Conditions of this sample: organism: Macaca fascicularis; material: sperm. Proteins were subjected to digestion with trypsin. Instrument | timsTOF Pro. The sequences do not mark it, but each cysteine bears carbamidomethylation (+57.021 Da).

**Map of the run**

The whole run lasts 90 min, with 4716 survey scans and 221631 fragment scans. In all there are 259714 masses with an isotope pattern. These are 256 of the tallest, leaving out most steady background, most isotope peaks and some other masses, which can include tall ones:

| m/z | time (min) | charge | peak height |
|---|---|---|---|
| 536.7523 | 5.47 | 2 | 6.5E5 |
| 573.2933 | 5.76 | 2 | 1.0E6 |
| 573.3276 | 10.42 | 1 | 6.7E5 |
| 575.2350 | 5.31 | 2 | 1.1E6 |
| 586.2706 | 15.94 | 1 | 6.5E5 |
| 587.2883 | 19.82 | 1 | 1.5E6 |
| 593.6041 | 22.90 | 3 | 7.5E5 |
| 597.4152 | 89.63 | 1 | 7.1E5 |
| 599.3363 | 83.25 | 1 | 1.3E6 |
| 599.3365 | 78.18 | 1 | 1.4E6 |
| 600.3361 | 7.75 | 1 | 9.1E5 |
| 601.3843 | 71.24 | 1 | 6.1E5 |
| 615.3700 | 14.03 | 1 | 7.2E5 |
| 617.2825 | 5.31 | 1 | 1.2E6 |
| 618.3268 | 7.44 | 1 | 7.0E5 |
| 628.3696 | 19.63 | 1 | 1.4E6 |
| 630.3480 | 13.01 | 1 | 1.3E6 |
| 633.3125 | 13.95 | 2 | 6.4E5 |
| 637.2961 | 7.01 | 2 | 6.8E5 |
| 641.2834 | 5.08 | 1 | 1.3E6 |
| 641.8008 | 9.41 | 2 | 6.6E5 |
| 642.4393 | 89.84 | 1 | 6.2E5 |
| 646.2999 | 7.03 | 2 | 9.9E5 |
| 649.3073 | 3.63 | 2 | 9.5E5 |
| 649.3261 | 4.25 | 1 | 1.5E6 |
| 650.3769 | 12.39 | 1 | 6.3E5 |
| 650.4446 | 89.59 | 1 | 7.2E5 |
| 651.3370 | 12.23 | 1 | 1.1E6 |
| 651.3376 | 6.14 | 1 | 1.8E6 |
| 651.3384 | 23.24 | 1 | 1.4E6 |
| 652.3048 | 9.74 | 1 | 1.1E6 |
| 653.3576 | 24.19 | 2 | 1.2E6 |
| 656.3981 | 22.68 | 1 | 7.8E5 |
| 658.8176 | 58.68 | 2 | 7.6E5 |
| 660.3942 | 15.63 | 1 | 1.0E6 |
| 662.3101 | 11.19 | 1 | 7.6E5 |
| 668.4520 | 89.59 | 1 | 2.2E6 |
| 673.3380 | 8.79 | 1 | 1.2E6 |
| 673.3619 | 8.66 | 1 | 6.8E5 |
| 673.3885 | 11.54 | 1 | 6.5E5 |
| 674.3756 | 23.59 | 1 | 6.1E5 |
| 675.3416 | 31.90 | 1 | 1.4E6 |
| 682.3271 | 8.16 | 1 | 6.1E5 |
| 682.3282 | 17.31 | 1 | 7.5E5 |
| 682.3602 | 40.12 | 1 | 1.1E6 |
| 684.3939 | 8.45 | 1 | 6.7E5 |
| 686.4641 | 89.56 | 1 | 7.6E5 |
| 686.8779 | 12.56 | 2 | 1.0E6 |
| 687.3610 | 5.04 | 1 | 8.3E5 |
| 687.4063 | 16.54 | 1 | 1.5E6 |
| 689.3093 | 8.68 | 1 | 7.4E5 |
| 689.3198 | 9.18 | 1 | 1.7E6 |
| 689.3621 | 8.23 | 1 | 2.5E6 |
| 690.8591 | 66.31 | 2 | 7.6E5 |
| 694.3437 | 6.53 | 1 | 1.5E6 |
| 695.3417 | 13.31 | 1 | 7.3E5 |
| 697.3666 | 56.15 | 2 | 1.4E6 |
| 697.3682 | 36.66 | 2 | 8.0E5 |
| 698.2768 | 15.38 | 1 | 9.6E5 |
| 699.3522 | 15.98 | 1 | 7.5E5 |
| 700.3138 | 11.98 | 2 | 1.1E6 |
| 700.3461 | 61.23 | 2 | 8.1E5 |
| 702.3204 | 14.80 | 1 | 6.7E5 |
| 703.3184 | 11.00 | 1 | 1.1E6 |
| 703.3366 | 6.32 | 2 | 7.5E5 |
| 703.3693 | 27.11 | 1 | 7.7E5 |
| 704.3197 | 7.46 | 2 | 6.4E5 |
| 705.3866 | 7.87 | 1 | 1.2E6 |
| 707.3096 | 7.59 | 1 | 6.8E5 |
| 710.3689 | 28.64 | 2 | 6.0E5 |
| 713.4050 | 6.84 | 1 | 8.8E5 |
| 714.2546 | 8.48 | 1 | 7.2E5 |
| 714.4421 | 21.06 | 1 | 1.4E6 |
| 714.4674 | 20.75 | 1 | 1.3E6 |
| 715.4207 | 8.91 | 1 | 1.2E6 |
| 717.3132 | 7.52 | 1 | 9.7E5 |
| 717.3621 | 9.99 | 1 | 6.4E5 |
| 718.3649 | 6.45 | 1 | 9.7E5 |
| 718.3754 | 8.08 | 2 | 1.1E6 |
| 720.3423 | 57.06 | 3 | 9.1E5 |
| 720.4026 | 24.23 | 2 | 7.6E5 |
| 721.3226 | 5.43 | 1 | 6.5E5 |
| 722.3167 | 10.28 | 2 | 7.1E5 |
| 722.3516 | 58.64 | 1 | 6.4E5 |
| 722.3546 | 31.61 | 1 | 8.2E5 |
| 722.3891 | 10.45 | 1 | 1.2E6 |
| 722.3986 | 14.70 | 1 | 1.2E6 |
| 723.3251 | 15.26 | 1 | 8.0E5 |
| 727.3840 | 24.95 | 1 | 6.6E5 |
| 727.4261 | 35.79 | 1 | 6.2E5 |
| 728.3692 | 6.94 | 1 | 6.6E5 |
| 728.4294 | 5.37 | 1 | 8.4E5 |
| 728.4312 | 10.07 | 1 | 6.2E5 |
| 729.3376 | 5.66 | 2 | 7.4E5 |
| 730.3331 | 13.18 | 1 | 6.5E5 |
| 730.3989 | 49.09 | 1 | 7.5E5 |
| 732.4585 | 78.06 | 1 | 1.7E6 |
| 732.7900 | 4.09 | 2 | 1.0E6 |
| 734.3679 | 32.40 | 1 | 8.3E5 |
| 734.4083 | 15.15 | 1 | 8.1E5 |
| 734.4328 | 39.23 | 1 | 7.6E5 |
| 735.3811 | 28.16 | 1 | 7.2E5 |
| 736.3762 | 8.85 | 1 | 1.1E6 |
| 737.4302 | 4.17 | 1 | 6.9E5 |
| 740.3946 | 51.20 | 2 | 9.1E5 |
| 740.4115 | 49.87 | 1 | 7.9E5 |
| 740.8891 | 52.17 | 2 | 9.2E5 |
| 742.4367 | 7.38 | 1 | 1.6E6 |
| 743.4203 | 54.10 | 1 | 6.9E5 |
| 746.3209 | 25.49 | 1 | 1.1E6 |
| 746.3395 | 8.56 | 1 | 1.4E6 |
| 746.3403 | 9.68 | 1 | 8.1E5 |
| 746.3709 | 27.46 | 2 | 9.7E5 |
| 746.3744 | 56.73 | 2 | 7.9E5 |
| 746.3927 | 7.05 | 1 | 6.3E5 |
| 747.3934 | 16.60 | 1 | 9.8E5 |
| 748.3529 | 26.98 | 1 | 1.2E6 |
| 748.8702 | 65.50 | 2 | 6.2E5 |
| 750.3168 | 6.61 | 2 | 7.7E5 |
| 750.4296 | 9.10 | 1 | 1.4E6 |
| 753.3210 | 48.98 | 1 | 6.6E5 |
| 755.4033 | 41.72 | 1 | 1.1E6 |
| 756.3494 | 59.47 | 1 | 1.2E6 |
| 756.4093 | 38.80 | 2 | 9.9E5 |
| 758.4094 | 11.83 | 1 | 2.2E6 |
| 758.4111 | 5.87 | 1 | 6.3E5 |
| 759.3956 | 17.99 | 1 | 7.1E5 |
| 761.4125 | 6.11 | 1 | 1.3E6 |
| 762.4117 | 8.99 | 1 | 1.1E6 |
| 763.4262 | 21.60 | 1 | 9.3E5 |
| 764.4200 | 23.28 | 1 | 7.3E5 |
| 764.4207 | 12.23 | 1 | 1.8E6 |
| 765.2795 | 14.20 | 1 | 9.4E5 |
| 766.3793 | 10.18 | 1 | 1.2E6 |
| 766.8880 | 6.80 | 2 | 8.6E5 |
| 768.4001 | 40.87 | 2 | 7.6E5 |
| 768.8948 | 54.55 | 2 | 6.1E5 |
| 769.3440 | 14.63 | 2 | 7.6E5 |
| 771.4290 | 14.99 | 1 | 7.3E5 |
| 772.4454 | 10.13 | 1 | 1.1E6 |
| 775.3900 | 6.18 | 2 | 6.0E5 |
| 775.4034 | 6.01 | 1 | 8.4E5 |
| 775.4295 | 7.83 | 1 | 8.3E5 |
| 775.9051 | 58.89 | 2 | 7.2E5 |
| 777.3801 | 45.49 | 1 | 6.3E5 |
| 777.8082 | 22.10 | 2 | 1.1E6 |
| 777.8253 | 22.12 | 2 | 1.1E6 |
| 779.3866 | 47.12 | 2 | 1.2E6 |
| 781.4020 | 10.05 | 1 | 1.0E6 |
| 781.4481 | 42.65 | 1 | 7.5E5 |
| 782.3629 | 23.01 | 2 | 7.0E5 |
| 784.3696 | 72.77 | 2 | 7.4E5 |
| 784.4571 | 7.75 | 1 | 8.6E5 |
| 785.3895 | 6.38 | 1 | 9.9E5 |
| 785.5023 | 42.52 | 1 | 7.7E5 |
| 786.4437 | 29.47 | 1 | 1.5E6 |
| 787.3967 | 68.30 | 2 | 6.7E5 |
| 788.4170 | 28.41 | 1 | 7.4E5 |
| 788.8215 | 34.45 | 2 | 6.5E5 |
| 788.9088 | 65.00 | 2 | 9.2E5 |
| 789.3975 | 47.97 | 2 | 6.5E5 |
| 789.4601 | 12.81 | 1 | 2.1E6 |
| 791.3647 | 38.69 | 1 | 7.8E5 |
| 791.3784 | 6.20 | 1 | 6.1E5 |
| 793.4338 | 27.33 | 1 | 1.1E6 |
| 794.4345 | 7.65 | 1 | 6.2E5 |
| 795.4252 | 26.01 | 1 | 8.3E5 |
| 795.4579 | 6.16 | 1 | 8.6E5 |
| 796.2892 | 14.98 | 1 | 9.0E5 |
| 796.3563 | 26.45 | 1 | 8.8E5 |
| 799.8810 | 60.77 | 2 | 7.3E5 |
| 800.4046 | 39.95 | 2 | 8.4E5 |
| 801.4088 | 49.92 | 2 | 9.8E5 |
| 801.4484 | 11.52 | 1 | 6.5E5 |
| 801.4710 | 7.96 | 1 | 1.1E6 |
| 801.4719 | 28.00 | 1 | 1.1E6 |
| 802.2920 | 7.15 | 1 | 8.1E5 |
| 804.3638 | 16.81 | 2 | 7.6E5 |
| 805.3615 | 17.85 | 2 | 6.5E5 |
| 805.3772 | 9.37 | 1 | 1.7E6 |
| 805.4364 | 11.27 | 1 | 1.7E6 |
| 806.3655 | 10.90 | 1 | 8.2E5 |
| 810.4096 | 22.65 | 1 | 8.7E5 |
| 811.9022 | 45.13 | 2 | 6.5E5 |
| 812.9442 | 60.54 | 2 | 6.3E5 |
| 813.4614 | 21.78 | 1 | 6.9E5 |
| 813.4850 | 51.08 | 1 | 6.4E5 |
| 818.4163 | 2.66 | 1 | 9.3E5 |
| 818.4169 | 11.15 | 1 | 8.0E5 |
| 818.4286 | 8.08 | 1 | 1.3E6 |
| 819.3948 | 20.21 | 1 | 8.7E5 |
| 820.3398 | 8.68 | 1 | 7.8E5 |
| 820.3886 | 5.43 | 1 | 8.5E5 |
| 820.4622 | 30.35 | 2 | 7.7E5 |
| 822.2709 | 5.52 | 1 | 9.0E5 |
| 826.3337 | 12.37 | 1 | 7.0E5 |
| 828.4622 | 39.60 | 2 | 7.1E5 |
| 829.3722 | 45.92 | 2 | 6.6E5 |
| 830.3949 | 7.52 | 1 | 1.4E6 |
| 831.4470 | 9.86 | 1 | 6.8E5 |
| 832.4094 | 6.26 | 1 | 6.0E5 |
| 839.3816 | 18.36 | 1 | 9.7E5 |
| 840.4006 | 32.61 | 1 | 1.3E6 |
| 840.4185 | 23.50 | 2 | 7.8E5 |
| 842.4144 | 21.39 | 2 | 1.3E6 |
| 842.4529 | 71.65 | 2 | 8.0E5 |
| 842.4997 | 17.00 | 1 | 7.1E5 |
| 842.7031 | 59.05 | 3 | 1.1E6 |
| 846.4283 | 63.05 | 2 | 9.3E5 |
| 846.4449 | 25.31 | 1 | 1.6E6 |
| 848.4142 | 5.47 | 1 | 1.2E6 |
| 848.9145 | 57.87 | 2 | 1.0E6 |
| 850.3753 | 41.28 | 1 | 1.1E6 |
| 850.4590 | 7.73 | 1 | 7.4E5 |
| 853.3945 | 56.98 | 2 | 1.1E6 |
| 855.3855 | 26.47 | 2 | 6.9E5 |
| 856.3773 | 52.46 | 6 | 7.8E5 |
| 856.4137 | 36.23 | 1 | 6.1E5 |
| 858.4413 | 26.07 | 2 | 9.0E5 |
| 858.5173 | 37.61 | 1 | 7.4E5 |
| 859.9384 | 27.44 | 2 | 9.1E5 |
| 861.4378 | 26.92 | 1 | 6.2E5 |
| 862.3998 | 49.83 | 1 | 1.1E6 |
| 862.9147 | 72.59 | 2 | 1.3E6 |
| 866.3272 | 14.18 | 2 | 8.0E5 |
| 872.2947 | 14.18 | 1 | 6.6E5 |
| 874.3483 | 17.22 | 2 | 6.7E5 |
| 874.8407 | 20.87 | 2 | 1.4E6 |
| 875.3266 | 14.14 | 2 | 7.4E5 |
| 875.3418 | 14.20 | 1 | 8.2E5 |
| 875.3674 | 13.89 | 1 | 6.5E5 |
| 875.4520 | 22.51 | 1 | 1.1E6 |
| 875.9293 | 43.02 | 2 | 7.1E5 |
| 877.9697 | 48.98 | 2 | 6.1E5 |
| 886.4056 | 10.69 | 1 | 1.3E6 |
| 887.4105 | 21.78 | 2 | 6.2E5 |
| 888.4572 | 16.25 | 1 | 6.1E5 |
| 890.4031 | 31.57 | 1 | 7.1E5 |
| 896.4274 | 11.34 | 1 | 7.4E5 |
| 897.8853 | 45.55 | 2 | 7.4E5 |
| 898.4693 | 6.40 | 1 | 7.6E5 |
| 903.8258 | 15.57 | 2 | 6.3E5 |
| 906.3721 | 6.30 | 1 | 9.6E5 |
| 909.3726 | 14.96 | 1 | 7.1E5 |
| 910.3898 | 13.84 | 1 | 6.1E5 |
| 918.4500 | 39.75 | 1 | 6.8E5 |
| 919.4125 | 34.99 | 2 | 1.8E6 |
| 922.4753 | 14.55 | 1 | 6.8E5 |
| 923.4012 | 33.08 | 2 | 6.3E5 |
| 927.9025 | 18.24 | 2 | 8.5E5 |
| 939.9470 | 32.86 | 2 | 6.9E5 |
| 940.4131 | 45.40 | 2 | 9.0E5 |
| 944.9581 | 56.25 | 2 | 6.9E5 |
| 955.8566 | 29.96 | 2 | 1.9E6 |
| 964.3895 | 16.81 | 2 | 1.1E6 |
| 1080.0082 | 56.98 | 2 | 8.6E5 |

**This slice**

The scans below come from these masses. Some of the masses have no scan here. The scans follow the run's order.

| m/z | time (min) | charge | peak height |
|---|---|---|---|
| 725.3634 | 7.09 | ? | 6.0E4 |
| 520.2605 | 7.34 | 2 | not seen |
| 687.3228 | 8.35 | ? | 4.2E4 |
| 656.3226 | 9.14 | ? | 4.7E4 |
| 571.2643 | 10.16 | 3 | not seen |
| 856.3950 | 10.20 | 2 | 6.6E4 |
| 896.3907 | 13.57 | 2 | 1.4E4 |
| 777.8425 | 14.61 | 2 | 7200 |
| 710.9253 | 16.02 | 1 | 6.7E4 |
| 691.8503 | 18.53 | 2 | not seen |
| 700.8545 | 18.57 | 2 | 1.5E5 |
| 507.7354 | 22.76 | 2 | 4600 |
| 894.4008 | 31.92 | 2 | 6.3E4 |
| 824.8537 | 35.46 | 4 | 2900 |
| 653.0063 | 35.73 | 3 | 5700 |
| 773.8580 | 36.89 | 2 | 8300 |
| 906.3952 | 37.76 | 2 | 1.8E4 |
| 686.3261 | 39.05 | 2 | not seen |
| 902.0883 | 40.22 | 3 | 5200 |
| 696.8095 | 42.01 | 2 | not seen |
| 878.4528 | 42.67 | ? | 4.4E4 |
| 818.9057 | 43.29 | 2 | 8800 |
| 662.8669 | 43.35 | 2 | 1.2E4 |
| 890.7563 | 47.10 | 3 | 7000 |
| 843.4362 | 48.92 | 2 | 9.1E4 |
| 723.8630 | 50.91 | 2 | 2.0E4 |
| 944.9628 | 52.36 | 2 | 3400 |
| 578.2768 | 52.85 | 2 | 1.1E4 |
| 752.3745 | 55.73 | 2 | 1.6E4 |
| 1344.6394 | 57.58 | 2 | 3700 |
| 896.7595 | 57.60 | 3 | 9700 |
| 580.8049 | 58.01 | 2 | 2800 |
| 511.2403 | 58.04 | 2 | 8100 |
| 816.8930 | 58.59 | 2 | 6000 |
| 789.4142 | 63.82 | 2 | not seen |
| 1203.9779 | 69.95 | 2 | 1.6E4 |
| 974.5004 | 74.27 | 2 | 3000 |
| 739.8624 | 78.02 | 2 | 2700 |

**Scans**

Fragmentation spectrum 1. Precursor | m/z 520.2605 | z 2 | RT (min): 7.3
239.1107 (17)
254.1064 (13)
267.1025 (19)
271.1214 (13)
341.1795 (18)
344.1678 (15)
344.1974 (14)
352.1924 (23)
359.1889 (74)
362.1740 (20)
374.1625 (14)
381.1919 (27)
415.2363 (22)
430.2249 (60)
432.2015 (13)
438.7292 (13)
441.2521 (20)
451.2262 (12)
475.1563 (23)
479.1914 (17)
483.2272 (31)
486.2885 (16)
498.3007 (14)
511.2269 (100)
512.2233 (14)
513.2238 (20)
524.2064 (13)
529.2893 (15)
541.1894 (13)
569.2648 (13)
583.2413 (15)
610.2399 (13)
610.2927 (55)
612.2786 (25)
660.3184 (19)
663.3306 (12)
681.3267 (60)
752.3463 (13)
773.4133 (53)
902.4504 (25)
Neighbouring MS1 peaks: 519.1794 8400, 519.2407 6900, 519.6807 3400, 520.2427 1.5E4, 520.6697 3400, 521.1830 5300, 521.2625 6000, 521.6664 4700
Possible sequences:
- HEIMVAPDK (99%)
Fragment ions:
359.19: y3
430.22: y4
529.29: y5
773.41: y7
902.45: y8
267.10: b2
511.23: b4
610.29: b5
681.33: b6
341.18: y3-18
362.17: b3-18
663.33: b6-18
239.11: a2
352.19: a3
344.20: internal IMV

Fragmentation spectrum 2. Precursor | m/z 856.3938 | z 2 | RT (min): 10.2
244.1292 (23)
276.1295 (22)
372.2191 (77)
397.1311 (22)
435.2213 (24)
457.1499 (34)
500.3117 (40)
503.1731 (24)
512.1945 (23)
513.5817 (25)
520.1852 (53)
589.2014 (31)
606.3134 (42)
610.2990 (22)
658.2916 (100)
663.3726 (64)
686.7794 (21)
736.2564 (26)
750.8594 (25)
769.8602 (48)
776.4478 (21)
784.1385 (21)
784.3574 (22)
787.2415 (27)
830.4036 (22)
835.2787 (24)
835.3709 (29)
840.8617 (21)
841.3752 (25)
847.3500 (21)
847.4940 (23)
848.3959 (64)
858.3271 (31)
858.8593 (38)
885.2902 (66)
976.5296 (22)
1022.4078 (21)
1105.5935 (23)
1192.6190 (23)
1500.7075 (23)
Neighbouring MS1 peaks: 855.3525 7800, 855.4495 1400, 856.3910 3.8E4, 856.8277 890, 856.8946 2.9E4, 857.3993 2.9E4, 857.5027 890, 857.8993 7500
Possible sequences:
- SSDTESEEALYKPGAK (90%)
Fragment ions:
372.22: y4
500.31: y5
663.37: y6
776.45: y7
847.49: y8
976.53: y9
1105.59: y10
1192.62: y11
520.19: b5
736.26: b7
589.20: b6-18

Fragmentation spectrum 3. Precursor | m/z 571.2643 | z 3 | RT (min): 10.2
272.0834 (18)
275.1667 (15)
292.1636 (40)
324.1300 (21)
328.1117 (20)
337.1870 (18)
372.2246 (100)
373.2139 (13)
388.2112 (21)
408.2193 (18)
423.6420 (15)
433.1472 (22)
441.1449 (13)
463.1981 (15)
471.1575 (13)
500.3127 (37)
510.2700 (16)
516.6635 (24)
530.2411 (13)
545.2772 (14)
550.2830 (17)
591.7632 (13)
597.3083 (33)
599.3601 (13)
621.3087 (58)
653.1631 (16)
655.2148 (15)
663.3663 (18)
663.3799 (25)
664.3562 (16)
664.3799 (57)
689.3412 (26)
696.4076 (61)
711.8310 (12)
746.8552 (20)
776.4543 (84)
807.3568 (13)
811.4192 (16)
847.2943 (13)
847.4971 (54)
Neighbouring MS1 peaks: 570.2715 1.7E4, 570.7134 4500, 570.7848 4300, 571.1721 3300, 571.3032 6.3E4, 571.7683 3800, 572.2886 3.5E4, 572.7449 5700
The same neutral mass as scan 2, in a different charge state and at about the same time. Shared peaks include scan 2's y4, y5, y6, y7 and y8.
Possible sequences:
- SSDTESEEALYKPGAK (90%)
Fragment ions:
275.17: y3
372.22: y4
500.31: y5
663.38: y6
776.45: y7
847.50: y8
272.08: b3-18
847.29: b8-18

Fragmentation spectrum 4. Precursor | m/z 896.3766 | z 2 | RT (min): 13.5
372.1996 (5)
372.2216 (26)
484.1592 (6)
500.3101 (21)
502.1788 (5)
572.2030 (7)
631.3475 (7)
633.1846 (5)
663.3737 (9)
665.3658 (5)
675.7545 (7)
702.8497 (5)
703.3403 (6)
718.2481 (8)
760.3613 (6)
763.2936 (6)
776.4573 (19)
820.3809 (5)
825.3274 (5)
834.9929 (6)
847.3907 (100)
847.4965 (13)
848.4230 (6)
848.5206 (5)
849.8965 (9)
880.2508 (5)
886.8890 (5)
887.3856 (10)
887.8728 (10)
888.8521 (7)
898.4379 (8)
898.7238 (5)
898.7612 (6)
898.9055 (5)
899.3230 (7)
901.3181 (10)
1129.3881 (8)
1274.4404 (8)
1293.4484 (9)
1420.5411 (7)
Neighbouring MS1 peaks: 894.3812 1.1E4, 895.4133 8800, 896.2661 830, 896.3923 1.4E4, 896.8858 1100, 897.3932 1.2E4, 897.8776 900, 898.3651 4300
Compared with scan 2, the neutral mass is about 79.97 Da heavier. The peaks in common include that scan's y4, y5, y6, y7 and y8.
Possible sequences:
- SSDTES[Phospho]EEALYKPGAK (70%)
- SSDT[Phospho]ESEEALYKPGAK (25%)
Fragment ions for the first candidate:
372.22: y4
500.31: y5
663.37: y6
776.46: y7
847.50: y8
1129.39: b10
1420.54: b12
702.85: y13-98^2
760.36: y14-98^2
502.18: b5-18
718.25: b7-98
1274.44: b11-18
847.39: precursor-98^2
887.39: precursor-18^2
887.87: precursor-17^2

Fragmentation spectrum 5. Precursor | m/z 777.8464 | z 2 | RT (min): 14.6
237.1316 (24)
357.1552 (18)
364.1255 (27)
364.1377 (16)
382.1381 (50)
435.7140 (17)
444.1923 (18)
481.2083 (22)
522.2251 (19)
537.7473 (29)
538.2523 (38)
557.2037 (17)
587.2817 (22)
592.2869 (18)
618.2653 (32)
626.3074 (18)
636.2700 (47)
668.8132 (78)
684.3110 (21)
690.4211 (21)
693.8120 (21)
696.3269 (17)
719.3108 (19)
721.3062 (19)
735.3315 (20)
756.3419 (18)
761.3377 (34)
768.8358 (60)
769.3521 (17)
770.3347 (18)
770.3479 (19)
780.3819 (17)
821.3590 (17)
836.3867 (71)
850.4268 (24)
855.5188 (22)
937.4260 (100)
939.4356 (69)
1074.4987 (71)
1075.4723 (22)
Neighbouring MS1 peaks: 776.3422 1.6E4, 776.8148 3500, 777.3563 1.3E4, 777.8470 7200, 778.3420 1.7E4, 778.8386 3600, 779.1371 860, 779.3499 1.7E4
Possible sequences:
- MSYVHTTVNEMSR (99%)
Fragment ions:
522.23: y4
636.27: y5
735.33: y6
836.39: y7
937.43: y8
1074.50: y9
537.75: y9^2
587.28: y10^2
668.81: y11^2
382.14: b3
481.21: b4
618.27: b5
719.31: b6
364.13: b3-18
768.84: precursor-18^2
237.13: internal VH
538.25: y9^2 iso1

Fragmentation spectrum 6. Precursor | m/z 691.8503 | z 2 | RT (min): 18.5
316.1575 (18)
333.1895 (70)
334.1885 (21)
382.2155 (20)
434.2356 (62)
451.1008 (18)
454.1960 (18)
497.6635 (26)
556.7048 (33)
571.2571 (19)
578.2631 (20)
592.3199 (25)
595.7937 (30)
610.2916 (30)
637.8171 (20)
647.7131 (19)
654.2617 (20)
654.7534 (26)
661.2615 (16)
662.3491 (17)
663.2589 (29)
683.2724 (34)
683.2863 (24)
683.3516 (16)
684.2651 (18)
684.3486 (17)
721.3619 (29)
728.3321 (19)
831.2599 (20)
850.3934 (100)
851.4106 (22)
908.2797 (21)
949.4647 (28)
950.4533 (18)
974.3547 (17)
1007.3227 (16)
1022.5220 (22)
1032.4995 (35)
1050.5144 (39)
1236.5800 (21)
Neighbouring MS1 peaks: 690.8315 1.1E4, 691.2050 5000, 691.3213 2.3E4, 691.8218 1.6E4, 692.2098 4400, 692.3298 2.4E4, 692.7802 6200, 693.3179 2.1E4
Possible sequences:
- [Glu->pyro-Glu]-ELRPNEEVTWK (55%)
Fragment ions:
333.19: y2
434.24: y3
662.35: y5
592.32: b5
721.36: b6
850.39: b7
949.46: b8
1050.51: b9
1236.58: b10
316.16: y2-17
1032.50: b9-18
610.29: b10-17^2
1022.52: a9
683.35: precursor-17^2

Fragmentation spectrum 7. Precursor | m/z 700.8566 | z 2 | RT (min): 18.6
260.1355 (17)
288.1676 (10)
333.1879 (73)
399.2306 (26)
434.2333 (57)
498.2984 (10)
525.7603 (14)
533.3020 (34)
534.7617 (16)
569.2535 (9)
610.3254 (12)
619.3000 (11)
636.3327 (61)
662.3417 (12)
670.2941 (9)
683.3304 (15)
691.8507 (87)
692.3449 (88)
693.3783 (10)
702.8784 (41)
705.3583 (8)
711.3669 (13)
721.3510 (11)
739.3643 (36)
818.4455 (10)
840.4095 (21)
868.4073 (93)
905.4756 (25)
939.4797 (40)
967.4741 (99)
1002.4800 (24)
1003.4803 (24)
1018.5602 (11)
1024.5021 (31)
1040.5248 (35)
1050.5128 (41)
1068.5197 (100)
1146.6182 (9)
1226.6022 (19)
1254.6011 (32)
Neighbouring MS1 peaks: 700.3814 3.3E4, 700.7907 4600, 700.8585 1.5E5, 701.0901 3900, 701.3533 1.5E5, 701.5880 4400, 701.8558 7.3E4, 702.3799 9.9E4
Possible sequences:
- ELRPNEEVTWK (99%)
Fragment ions:
333.19: y2
434.23: y3
533.30: y4
662.34: y5
1002.48: y8
636.33: y10^2
399.23: b3
610.33: b5
739.36: b6
868.41: b7
967.47: b8
1068.52: b9
534.76: b9^2
1254.60: b10
721.35: b6-18
1050.51: b9-18
525.76: b9-18^2
711.37: a6
840.41: a7
939.48: a8
1040.52: a9
1226.60: a10
691.85: precursor-18^2
692.34: precursor-17^2
569.25: internal PNEEV
670.29: internal PNEEVT
1003.48: y8 iso1

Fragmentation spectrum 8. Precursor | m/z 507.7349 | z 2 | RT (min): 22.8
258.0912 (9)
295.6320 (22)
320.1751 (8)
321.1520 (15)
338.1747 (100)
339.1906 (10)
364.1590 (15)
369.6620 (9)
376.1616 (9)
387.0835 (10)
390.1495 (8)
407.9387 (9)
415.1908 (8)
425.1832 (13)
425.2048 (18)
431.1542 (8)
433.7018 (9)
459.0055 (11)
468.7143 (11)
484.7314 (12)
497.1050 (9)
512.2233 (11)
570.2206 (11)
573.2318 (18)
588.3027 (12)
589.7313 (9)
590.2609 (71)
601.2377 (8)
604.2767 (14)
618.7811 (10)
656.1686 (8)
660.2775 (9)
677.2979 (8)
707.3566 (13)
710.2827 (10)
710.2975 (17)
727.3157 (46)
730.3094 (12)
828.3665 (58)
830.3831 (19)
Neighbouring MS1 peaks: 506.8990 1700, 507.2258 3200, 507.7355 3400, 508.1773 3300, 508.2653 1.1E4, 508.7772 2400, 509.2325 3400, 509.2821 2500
Possible sequences:
- SVTHHDYR (99%)
Fragment ions:
338.17: y2
590.26: y4
295.63: y4^2
727.32: y5
364.16: y5^2
828.37: y6
425.20: b4
677.30: b6
321.15: y2-17
573.23: y4-17
710.30: y5-17
390.15: internal HHD

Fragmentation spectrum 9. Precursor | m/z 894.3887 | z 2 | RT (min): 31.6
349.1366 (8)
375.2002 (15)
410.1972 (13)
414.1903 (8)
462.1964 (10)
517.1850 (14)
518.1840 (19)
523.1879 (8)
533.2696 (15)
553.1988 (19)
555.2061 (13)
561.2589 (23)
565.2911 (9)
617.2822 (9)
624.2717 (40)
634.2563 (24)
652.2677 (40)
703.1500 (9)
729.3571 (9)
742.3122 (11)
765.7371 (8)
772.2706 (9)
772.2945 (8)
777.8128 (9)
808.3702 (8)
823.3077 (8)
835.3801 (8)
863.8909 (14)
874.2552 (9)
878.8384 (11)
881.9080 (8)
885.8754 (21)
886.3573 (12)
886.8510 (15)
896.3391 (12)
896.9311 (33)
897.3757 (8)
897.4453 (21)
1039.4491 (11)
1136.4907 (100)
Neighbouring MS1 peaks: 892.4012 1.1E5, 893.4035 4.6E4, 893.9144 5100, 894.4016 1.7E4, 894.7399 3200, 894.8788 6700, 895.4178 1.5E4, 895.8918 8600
Possible sequences:
- FSASCVPCADQSSFPK (80%)
Fragment ions:
565.29: y5
808.37: y7
1039.45: y9
1136.49: y10
553.20: b5
652.27: b6
634.26: b6-18
624.27: a6
885.88: precursor-17^2
517.19: internal CVPC

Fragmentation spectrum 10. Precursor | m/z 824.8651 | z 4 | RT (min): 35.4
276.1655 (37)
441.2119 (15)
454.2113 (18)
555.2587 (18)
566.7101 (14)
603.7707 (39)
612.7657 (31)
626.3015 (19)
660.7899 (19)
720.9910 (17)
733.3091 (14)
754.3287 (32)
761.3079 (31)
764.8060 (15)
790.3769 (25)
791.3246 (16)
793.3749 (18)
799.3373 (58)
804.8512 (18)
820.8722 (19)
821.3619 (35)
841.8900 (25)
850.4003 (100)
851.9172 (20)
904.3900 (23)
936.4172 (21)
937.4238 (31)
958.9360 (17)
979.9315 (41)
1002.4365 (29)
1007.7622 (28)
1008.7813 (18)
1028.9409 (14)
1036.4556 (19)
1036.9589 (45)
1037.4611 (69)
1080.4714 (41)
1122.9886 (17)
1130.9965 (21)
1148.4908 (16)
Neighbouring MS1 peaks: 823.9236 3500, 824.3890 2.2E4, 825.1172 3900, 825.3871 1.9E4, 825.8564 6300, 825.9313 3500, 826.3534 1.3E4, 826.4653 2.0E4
Possible sequences:
- FKPGESFGGETSNSGDPHK[Carbamyl]GFSVDYYNTTK (35%)
Fragment ions:
626.30: y5
904.39: y7
936.42: y16^2
979.93: y17^2
1036.96: y18^2
1080.47: y19^2
1131.00: y20^2
754.33: y20^3
1007.76: y28^3
276.17: b2
793.37: b7
850.40: b8
454.21: b9^2
1036.46: b10
612.77: b12^2
799.34: b16^2
841.89: y14-17^2
603.77: b12-18^2
660.79: b13-18^2
733.31: b15-17^2
1037.46: y18^2 iso1

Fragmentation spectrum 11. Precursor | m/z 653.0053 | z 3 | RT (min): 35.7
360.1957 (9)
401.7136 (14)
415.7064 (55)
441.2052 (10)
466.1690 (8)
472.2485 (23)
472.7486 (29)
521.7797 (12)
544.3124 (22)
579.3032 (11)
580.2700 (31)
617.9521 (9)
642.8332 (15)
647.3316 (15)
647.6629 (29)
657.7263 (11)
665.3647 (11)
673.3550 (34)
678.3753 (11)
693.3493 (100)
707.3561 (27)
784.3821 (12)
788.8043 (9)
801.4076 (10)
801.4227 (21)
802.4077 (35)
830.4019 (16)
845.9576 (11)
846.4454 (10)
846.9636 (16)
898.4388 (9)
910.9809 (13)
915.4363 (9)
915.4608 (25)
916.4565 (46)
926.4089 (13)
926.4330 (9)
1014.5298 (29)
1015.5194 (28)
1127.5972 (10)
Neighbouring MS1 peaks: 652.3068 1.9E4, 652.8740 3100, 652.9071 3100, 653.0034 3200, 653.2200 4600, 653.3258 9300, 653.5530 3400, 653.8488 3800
Possible sequences:
- HELEALHLVNQEALNAR (99%)
Fragment ions:
360.20: y3
544.31: y5
673.36: y6
801.42: y7
915.46: y8
1014.53: y9
1127.60: y10
845.96: y15^2
580.27: b5
693.35: b6
830.40: b7
415.71: b7^2
472.25: b8^2
521.78: b9^2
642.83: b11^2
707.36: b12^2
784.38: y7-17
898.44: y8-17
802.41: a7
647.33: precursor-17^3
647.66: precursor-17^3 iso1

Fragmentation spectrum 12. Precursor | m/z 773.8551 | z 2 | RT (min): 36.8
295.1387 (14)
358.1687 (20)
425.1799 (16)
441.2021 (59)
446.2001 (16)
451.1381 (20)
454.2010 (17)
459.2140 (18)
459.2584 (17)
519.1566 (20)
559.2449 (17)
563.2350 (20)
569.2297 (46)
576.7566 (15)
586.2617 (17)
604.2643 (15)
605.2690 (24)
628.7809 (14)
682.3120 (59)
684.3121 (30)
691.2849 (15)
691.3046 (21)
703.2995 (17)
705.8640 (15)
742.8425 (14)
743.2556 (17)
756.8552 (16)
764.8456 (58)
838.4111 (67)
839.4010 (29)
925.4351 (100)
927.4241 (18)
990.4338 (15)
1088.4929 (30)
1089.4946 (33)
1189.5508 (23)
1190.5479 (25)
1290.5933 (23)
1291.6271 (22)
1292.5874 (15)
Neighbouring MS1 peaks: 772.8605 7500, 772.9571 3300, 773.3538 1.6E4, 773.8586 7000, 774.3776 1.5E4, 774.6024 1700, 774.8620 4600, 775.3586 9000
Possible sequences:
- AGQTTYSGVIDCFK (99%)
Fragment ions:
454.20: y3
569.23: y4
682.31: y5
838.41: y7
925.44: y8
1088.49: y9
1189.55: y10
1290.59: y11
358.17: b4
459.21: b5
586.26: y10-18^2
441.20: b5-18
604.26: b6-18
691.30: b7-18
764.85: precursor-18^2
1089.49: y9 iso1
1190.55: y10 iso1

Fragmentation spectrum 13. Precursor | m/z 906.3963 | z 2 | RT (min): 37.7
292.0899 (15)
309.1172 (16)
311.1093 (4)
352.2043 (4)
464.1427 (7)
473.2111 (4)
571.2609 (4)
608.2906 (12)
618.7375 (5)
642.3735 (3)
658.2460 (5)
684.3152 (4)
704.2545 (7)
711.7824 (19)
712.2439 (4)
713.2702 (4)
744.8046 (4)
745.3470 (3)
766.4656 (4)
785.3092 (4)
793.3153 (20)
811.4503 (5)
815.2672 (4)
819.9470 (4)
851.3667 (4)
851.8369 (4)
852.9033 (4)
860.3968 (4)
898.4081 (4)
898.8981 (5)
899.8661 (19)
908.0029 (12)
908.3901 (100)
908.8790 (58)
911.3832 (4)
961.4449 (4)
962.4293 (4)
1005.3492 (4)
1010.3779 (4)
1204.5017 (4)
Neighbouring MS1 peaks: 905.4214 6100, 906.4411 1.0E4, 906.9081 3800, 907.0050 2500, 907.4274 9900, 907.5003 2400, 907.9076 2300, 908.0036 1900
Possible sequences:
- LIYWDCTDHGEAFGK (90%)
Fragment ions:
608.29: y6
745.35: y7
860.40: y8
961.44: y9
618.74: y11^2
711.78: y12^2
793.32: y13^2
851.37: b6
1204.50: b9

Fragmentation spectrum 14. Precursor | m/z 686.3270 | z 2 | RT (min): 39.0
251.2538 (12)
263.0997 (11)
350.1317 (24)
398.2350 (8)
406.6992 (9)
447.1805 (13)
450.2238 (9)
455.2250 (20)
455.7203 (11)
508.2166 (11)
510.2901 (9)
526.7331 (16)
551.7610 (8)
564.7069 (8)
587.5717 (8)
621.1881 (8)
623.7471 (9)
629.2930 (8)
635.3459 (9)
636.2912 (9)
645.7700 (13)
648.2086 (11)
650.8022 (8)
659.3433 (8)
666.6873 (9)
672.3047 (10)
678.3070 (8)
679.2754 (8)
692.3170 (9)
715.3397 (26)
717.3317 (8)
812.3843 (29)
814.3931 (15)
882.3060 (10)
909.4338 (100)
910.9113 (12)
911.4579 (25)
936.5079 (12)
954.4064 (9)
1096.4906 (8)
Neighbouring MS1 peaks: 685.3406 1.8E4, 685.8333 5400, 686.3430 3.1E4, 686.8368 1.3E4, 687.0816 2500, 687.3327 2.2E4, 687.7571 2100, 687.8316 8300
Possible sequences:
- SFDIPPPPMNEK (90%)
Fragment ions:
715.34: y6
812.38: y7
406.70: y7^2
909.43: y8
455.23: y8^2
350.13: b3

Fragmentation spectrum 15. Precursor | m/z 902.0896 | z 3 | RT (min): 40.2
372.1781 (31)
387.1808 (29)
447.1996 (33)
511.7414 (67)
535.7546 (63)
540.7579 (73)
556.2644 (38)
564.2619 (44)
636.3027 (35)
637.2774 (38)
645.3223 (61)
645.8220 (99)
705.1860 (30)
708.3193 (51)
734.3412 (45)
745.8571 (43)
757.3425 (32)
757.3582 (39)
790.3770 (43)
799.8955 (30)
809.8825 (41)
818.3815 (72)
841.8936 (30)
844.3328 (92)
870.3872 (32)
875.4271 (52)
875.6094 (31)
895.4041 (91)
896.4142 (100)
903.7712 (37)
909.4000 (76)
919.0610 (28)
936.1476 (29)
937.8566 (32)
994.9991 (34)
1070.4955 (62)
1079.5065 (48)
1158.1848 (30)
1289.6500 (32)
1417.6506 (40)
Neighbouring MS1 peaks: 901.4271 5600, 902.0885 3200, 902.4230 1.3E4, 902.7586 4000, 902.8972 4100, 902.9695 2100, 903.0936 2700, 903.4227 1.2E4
Possible sequences:
- SPGGSSGGEGALIGSGGSPLGLGTDM[Oxidation]GGSIR (90%)
Fragment ions:
636.30: y6
909.40: y9
511.74: y10^2
1079.51: y11
1289.65: y13
645.32: y13^2
745.86: y16^2
995.00: y22^2
844.33: b11
1070.50: b13
896.41: precursor-17^3
387.18: internal LGTD

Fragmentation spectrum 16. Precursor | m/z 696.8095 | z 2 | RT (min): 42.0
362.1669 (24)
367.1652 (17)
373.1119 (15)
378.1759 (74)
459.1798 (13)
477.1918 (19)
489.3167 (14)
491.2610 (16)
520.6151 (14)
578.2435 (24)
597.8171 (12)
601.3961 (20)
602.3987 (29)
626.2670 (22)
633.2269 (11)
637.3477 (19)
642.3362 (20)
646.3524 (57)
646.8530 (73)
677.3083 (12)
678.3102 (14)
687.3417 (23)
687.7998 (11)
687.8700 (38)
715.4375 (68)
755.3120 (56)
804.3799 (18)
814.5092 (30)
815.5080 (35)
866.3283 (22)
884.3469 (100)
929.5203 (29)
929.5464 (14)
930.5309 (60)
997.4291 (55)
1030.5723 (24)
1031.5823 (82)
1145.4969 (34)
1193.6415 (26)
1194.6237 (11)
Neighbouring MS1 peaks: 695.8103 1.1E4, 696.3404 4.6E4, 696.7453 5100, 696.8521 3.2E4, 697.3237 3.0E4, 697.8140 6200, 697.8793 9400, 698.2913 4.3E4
Possible sequences:
- FTFIEECVNPH (99%)
Fragment ions:
367.17: y3
626.27: y5
755.31: y6
884.35: y7
997.43: y8
866.33: y7-18
378.18: b3-18
491.26: b4-18
687.80: precursor-18^2

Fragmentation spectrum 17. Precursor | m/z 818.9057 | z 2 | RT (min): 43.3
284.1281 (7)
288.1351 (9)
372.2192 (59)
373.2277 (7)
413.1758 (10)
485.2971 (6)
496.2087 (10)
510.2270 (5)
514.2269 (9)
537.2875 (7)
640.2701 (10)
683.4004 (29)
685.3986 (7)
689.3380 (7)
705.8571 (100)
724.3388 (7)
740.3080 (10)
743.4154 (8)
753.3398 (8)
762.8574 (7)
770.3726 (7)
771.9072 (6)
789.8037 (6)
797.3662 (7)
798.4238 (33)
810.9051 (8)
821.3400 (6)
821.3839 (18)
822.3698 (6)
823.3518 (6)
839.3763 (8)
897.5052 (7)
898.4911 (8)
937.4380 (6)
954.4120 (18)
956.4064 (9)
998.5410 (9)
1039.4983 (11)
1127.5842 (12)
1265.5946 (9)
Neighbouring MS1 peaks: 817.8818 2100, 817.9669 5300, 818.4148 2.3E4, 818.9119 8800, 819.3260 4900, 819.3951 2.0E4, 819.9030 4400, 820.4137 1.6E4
Possible sequences:
- PEPWETVDPTIPQK (99%)
Fragment ions:
372.22: y3
485.30: y4
683.40: y6
798.42: y7
897.51: y8
998.54: y9
1127.58: y10
705.86: y12^2
770.37: y13^2
510.23: b4
740.31: b6
839.38: b7
954.41: b8
1265.59: b11
821.38: b7-18
413.18: internal EPW
514.23: internal PWET

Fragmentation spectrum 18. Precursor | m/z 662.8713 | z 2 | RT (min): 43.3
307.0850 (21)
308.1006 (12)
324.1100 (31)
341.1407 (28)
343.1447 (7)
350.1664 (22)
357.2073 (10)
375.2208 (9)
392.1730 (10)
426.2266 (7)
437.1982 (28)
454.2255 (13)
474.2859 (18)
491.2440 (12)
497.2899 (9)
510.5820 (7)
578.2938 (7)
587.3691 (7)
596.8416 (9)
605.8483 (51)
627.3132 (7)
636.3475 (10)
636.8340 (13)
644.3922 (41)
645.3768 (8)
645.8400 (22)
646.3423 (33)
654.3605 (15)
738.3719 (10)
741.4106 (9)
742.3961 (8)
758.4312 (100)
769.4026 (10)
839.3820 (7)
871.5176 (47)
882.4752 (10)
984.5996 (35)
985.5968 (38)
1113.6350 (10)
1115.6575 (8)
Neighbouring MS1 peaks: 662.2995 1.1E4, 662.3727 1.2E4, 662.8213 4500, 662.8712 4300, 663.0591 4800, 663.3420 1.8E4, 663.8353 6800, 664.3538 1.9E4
Possible sequences:
- NPELINGIVEVK (99%)
Fragment ions:
375.22: y3
474.29: y4
587.37: y5
644.39: y6
758.43: y7
871.52: y8
984.60: y9
1113.64: y10
605.85: y11^2
341.14: b3
454.23: b4
738.37: b7
357.21: y3-18
741.41: y7-17
596.84: y11-18^2
324.11: b3-17
437.20: b4-17
426.23: a4
654.36: precursor-17^2
985.60: y9 iso1

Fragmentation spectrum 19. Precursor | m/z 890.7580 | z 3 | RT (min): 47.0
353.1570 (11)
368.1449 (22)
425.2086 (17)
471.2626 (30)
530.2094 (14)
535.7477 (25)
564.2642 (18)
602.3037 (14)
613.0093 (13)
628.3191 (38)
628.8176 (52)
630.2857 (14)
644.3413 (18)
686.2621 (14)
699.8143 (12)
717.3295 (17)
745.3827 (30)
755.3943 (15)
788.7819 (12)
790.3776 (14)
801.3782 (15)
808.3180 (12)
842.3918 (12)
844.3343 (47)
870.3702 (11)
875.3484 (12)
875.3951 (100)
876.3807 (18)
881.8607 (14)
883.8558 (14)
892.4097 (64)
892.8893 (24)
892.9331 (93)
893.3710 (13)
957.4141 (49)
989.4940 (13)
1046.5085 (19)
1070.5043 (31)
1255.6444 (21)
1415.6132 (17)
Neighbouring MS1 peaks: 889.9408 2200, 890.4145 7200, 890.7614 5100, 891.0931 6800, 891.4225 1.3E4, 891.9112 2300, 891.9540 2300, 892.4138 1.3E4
Possible sequences:
- SPGGSSGGEGALIGSGGSPLGLGTDMGGS[Dehydrated]IR (35%)
Fragment ions:
471.26: y5
602.30: y6
717.33: y7
875.40: y9
1255.64: y13
628.32: y13^2
530.21: b7
844.33: b11
957.41: b12
1070.50: b13
1415.61: b18
628.82: y13^2 iso1

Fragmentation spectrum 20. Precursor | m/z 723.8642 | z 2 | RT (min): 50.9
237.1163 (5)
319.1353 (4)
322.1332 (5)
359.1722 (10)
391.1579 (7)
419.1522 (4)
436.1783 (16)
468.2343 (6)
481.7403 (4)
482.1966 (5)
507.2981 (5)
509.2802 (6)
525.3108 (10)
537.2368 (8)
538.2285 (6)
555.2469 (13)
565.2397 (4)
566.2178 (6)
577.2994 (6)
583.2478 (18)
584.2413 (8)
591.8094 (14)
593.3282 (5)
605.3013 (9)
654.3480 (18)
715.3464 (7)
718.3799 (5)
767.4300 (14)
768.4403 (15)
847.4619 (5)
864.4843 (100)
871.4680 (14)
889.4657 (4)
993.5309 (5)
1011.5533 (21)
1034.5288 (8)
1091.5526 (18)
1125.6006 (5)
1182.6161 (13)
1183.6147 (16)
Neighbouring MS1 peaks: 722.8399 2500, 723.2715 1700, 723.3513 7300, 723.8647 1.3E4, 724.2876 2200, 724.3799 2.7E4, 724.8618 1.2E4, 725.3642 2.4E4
Possible sequences:
- TYGNFPLEQHLK (99%)
Fragment ions:
525.31: y4
654.35: y5
767.43: y6
864.48: y7
1011.55: y8
1125.60: y9
1182.62: y10
591.81: y10^2
322.13: b3
436.18: b4
583.25: b5
507.30: y4-18
847.46: y7-17
993.53: y8-18
419.15: b4-17
565.24: b5-18
566.22: b5-17
555.25: a5
715.35: precursor-17^2
319.14: internal GNF
482.20: internal YGNF
605.30: internal PLEQH
718.38: internal PLEQHL
1183.61: y10 iso1

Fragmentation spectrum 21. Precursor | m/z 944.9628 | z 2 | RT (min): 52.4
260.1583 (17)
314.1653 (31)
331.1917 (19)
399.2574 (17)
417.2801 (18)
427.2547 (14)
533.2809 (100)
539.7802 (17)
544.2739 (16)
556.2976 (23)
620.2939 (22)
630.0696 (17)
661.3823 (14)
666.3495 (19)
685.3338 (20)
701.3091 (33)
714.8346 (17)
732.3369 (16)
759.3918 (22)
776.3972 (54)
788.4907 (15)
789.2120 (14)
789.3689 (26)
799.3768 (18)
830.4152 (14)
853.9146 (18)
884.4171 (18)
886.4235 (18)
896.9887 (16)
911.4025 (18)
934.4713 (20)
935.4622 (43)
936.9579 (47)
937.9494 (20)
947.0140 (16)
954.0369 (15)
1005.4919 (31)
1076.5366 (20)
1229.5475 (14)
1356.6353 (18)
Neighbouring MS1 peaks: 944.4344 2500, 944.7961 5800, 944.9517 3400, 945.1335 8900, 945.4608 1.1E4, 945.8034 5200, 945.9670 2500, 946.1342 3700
Possible sequences:
- LAELEEQAASADKPNFR (99%)
Fragment ions:
533.28: y4
661.38: y5
776.40: y6
934.47: y8
1005.49: y9
1076.54: y10
314.17: b3
427.25: b4
556.30: b5
685.33: b6
884.42: b8
1356.64: b13
759.39: y6-17
830.42: y7-17
399.26: a4

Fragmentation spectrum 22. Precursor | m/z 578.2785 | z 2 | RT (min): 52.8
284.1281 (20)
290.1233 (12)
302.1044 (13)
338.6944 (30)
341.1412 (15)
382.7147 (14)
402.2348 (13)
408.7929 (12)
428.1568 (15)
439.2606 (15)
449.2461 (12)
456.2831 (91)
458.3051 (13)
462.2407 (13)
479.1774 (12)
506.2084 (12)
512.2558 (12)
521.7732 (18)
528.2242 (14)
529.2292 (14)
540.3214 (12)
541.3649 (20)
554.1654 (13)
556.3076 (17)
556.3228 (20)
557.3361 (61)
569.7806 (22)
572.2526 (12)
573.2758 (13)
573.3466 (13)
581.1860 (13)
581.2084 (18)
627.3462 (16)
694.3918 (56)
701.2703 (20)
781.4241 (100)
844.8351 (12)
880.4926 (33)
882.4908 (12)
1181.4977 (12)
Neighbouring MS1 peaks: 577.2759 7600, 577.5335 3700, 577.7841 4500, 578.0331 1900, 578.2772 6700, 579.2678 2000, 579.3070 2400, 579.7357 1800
Possible sequences:
- DCVSHTPALR (75%)
Fragment ions:
557.34: y5
694.39: y6
781.42: y7
880.49: y8
439.26: y4-17
540.32: y5-17
338.69: y6-18^2
512.26: y9-17^2
581.21: b5-18

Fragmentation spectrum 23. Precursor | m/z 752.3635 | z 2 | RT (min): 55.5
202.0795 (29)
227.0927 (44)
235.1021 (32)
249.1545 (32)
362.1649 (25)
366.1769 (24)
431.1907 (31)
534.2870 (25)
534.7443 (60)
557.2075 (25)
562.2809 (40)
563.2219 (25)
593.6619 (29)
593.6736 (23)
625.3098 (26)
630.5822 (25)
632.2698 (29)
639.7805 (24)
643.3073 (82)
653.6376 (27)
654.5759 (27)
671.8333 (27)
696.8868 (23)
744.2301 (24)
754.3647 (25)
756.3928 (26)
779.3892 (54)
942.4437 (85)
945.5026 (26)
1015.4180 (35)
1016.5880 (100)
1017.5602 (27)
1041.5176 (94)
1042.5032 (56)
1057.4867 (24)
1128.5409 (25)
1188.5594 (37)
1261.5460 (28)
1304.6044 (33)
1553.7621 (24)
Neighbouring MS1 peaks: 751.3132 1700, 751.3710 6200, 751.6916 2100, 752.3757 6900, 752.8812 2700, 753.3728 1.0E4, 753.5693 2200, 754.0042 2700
Possible sequences:
- ISN[Deamidated]FVYDQFIEK (30%)
Fragment ions:
779.39: y6
942.44: y7
1041.52: y8
562.28: b5
643.31: y10-18^2

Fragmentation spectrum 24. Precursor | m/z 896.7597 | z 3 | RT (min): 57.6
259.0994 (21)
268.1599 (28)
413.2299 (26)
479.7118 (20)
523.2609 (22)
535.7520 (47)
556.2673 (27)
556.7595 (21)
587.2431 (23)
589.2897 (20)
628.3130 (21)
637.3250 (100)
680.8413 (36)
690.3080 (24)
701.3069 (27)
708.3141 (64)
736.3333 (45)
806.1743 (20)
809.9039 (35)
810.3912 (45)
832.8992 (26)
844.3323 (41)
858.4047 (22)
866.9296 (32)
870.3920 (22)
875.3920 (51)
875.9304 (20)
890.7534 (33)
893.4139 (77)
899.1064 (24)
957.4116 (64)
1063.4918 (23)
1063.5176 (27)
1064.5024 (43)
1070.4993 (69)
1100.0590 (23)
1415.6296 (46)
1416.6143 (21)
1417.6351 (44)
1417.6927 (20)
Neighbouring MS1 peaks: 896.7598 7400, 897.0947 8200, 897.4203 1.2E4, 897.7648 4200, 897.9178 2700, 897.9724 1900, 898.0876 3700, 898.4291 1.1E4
Compared with scan 15, the neutral mass is about 15.99 Da lighter. Shared peaks include scan 15's b11 and b13. Shifted by that mass, divided by the ion's charge: that scan's y9 to 893.41, y11 to 1063.52, y13^2 to 637.33.
Possible sequences:
- SPGGSSGGEGALIGSGGSPLGLGTDMGGSIR (90%)
Fragment ions:
893.41: y9
1063.52: y11
637.33: y13^2
680.84: y14^2
1417.69: y15
587.24: b8
844.33: b11
957.41: b12
1070.50: b13
1415.63: b18
875.39: y9-18
523.26: y11-18^2
628.31: y13-18^2
890.75: precursor-18^3
259.10: internal GSGG

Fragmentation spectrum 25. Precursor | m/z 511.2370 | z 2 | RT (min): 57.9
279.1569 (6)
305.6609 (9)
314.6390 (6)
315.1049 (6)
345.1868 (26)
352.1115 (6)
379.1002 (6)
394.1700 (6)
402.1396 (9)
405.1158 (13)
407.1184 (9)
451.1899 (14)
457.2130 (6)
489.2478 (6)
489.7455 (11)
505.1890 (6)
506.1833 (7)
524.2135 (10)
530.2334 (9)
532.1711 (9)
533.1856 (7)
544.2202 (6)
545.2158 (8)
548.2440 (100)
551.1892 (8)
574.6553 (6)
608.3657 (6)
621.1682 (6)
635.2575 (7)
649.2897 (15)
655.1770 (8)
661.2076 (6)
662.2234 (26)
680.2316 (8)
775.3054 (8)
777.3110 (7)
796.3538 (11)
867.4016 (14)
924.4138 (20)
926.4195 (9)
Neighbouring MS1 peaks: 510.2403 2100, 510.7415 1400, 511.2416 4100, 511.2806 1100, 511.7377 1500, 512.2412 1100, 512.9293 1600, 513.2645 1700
Possible sequences:
- PGAFTPGCSK (99%)
Fragment ions:
394.17: y3
451.19: y4
548.24: y5
649.29: y6
796.35: y7
867.40: y8
924.41: y9
530.23: y5-18
402.14: internal PGCS

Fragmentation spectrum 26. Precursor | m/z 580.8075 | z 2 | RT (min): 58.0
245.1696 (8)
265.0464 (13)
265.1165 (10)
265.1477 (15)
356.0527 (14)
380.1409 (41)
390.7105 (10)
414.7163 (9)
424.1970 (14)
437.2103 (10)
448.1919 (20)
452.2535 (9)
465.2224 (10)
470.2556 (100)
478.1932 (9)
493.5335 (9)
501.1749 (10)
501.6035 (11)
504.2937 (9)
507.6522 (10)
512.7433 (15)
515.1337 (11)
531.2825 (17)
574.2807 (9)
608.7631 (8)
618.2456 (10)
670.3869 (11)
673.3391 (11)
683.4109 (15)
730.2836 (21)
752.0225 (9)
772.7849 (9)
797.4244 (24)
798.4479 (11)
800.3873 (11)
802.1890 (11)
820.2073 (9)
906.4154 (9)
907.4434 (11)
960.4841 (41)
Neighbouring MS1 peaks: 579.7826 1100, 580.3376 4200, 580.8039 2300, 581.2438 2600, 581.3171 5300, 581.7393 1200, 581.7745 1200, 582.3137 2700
Possible sequences:
- VTYDLVPEPK (40%)
Fragment ions:
470.26: y4
531.28: y9^2
452.25: y4-18
390.71: y7-17^2
574.28: b5-18

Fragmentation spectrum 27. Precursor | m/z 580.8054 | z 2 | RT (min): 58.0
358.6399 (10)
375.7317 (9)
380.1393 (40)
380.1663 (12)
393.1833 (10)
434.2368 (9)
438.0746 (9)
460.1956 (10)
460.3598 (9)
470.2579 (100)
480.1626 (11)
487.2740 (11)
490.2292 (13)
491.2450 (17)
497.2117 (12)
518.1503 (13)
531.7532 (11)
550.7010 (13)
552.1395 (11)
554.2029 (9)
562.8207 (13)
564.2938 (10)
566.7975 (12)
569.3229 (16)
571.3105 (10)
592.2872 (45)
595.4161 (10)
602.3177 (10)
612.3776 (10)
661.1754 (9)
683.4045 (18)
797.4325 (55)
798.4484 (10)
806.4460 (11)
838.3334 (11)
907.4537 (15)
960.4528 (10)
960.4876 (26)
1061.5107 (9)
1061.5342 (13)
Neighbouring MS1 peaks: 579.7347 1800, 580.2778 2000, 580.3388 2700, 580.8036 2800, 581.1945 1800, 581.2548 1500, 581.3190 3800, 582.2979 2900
Possible sequences:
- VTYDLVPEPK (99%)
Fragment ions:
470.26: y4
569.32: y5
797.43: y7
960.49: y8
1061.53: y9
592.29: b5
564.29: a5
380.14: internal TYD
491.25: internal YDLV

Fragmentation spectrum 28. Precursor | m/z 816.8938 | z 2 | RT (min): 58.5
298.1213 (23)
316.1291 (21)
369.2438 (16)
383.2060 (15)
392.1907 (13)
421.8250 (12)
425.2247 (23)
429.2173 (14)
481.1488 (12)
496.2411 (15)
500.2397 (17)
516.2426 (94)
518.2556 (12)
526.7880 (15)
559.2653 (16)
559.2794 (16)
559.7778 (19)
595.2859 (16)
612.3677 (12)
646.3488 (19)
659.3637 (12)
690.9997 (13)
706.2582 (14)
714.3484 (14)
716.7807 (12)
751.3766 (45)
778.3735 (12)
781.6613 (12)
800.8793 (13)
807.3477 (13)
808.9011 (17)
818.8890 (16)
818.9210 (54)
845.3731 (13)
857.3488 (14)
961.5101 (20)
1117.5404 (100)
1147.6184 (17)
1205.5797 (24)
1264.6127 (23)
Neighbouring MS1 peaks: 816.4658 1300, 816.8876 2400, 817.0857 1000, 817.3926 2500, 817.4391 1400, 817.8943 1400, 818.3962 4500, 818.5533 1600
Possible sequences:
- MPSLSPTMEEGNIVK (99%)
Fragment ions:
659.36: y6
1117.54: y10
559.28: y10^2
751.38: y14^2
316.13: b3
429.22: b4
516.24: b5
714.35: b7
845.37: b8
298.12: b3-18
595.29: b6-18
559.78: y10^2 iso1

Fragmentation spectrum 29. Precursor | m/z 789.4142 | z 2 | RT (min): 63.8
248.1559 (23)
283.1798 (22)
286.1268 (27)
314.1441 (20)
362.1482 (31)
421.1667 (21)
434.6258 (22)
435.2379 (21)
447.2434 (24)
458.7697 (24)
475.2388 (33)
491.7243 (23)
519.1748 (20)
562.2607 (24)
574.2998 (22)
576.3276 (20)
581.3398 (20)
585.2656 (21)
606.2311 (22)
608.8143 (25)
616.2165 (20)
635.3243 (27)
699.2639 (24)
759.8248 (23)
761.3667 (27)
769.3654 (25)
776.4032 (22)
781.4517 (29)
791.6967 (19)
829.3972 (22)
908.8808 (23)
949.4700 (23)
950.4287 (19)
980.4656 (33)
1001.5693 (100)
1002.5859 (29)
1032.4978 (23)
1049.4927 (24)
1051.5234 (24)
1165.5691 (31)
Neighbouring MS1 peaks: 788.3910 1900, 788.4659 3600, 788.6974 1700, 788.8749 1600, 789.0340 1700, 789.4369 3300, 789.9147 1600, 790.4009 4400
Possible sequences:
- IVSINAFEDDILTK (60%)
Fragment ions:
248.16: y2
1051.52: y9
1165.57: y10
581.34: b6-17

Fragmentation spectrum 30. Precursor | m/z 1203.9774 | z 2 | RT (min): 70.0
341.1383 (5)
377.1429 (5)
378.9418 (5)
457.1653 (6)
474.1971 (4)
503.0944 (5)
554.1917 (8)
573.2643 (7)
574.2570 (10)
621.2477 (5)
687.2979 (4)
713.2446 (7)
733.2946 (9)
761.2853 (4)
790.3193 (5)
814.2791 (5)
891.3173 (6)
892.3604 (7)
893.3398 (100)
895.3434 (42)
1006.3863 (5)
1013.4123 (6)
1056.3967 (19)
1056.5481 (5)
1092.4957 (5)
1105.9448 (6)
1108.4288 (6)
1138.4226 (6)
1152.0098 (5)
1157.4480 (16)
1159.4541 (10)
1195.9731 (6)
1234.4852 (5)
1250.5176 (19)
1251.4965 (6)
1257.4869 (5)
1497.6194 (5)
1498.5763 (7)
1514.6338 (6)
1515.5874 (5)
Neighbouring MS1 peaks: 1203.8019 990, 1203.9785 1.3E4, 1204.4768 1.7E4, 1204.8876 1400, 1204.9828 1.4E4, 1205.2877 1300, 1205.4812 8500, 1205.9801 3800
Possible sequences:
- DFNPVCGTDMITYPNECTLC (90%)
Fragment ions:
893.34: y7
1056.40: y8
1157.45: y9
377.14: b3
474.20: b4
573.26: b5
733.29: b6
790.32: b7
1006.39: b9
1250.52: b11
1514.63: b13
1498.58: y12-18
457.17: b4-17
1497.62: b13-17

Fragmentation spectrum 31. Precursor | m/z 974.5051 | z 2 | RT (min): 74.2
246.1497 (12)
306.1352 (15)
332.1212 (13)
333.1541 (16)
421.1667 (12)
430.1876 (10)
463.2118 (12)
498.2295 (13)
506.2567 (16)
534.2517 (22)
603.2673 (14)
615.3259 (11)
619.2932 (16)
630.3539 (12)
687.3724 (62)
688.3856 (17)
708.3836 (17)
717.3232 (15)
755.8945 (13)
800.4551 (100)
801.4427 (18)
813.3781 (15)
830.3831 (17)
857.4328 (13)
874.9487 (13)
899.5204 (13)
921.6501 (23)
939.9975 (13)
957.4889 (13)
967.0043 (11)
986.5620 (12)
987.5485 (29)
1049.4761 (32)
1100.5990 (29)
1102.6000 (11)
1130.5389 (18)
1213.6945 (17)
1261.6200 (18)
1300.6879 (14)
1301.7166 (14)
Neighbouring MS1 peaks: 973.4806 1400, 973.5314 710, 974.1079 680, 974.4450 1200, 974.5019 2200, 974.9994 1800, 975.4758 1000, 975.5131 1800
Possible sequences:
- AFSDLNSINSVLGGGILDR (99%)
Fragment ions:
630.35: y6
687.37: y7
800.46: y8
899.52: y9
986.56: y10
1100.60: y11
1213.69: y12
1300.69: y13
421.17: b4
534.25: b5
1049.48: b10
1261.62: b12
755.89: y15-17^2
717.32: b7-18
830.38: b8-18
1130.54: b11-18
506.26: a5
430.19: internal SDLN
463.21: internal FSDL

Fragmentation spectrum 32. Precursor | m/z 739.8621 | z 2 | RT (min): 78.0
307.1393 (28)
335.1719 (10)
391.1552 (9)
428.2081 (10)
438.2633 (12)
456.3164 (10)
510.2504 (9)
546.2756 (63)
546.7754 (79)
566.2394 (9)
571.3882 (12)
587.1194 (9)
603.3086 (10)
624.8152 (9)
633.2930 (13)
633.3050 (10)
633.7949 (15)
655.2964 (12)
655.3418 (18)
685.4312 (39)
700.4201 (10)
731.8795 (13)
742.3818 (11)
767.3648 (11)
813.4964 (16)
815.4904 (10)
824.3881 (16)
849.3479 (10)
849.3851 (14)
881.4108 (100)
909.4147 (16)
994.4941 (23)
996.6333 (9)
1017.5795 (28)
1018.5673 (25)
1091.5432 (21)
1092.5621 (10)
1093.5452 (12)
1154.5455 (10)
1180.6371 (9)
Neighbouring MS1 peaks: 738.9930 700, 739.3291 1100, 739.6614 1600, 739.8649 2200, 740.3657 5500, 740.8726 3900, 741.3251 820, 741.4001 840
Possible sequences:
- [Glu->pyro-Glu]-EYLPIGGLAEFCK (65%)
Fragment ions:
307.14: y2
767.36: y6
824.39: y7
881.41: y8
994.49: y9
1091.54: y10
546.28: y10^2
655.34: b6
438.26: internal PIGGL
546.78: y10^2 iso1

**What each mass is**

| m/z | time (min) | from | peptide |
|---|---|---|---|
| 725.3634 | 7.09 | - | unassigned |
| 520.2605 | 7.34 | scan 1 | HEIMVAPDK |
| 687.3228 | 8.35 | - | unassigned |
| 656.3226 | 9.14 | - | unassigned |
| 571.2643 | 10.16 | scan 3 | SSDTESEEALYKPGAK |
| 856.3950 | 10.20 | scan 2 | SSDTESEEALYKPGAK |
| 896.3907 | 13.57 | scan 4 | SSDTES[Phospho]EEALYKPGAK (site uncertain) |
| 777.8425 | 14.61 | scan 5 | MSYVHTTVNEMSR |
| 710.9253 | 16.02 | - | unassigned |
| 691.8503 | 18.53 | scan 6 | [Glu->pyro-Glu]-ELRPNEEVTWK (uncertain) |
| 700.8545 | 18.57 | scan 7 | ELRPNEEVTWK |
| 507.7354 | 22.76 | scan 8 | SVTHHDYR |
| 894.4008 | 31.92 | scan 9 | FSASCVPCADQSSFPK (uncertain) |
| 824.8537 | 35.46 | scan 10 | FKPGESFGGETSNSGDPHK[Carbamyl]GFSVDYYNTTK (only a guess) |
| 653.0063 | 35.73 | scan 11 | HELEALHLVNQEALNAR |
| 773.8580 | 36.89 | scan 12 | AGQTTYSGVIDCFK |
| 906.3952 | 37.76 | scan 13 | LIYWDCTDHGEAFGK |
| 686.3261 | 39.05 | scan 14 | SFDIPPPPMNEK |
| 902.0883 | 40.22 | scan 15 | SPGGSSGGEGALIGSGGSPLGLGTDM[Oxidation]GGSIR |
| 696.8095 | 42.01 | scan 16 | FTFIEECVNPH |
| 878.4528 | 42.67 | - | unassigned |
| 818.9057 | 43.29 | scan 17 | PEPWETVDPTIPQK |
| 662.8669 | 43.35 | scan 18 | NPELINGIVEVK |
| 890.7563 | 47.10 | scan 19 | SPGGSSGGEGALIGSGGSPLGLGTDMGGS[Dehydrated]IR (only a guess) |
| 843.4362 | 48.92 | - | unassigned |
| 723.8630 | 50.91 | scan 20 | TYGNFPLEQHLK |
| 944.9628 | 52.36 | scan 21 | LAELEEQAASADKPNFR |
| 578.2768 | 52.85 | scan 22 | DCVSHTPALR (uncertain) |
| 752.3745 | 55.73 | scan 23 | ISN[Deamidated]FVYDQFIEK (only a guess) |
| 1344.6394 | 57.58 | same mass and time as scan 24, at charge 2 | SPGGSSGGEGALIGSGGSPLGLGTDMGGSIR |
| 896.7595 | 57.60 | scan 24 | SPGGSSGGEGALIGSGGSPLGLGTDMGGSIR |
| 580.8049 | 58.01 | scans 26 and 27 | VTYDLVPEPK |
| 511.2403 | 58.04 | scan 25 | PGAFTPGCSK |
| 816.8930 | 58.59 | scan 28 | MPSLSPTMEEGNIVK |
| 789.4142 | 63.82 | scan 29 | IVSINAFEDDILTK (uncertain) |
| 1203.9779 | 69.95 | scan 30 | DFNPVCGTDMITYPNECTLC |
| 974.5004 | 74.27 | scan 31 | AFSDLNSINSVLGGGILDR |
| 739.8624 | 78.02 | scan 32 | [Glu->pyro-Glu]-EYLPIGGLAEFCK (uncertain) |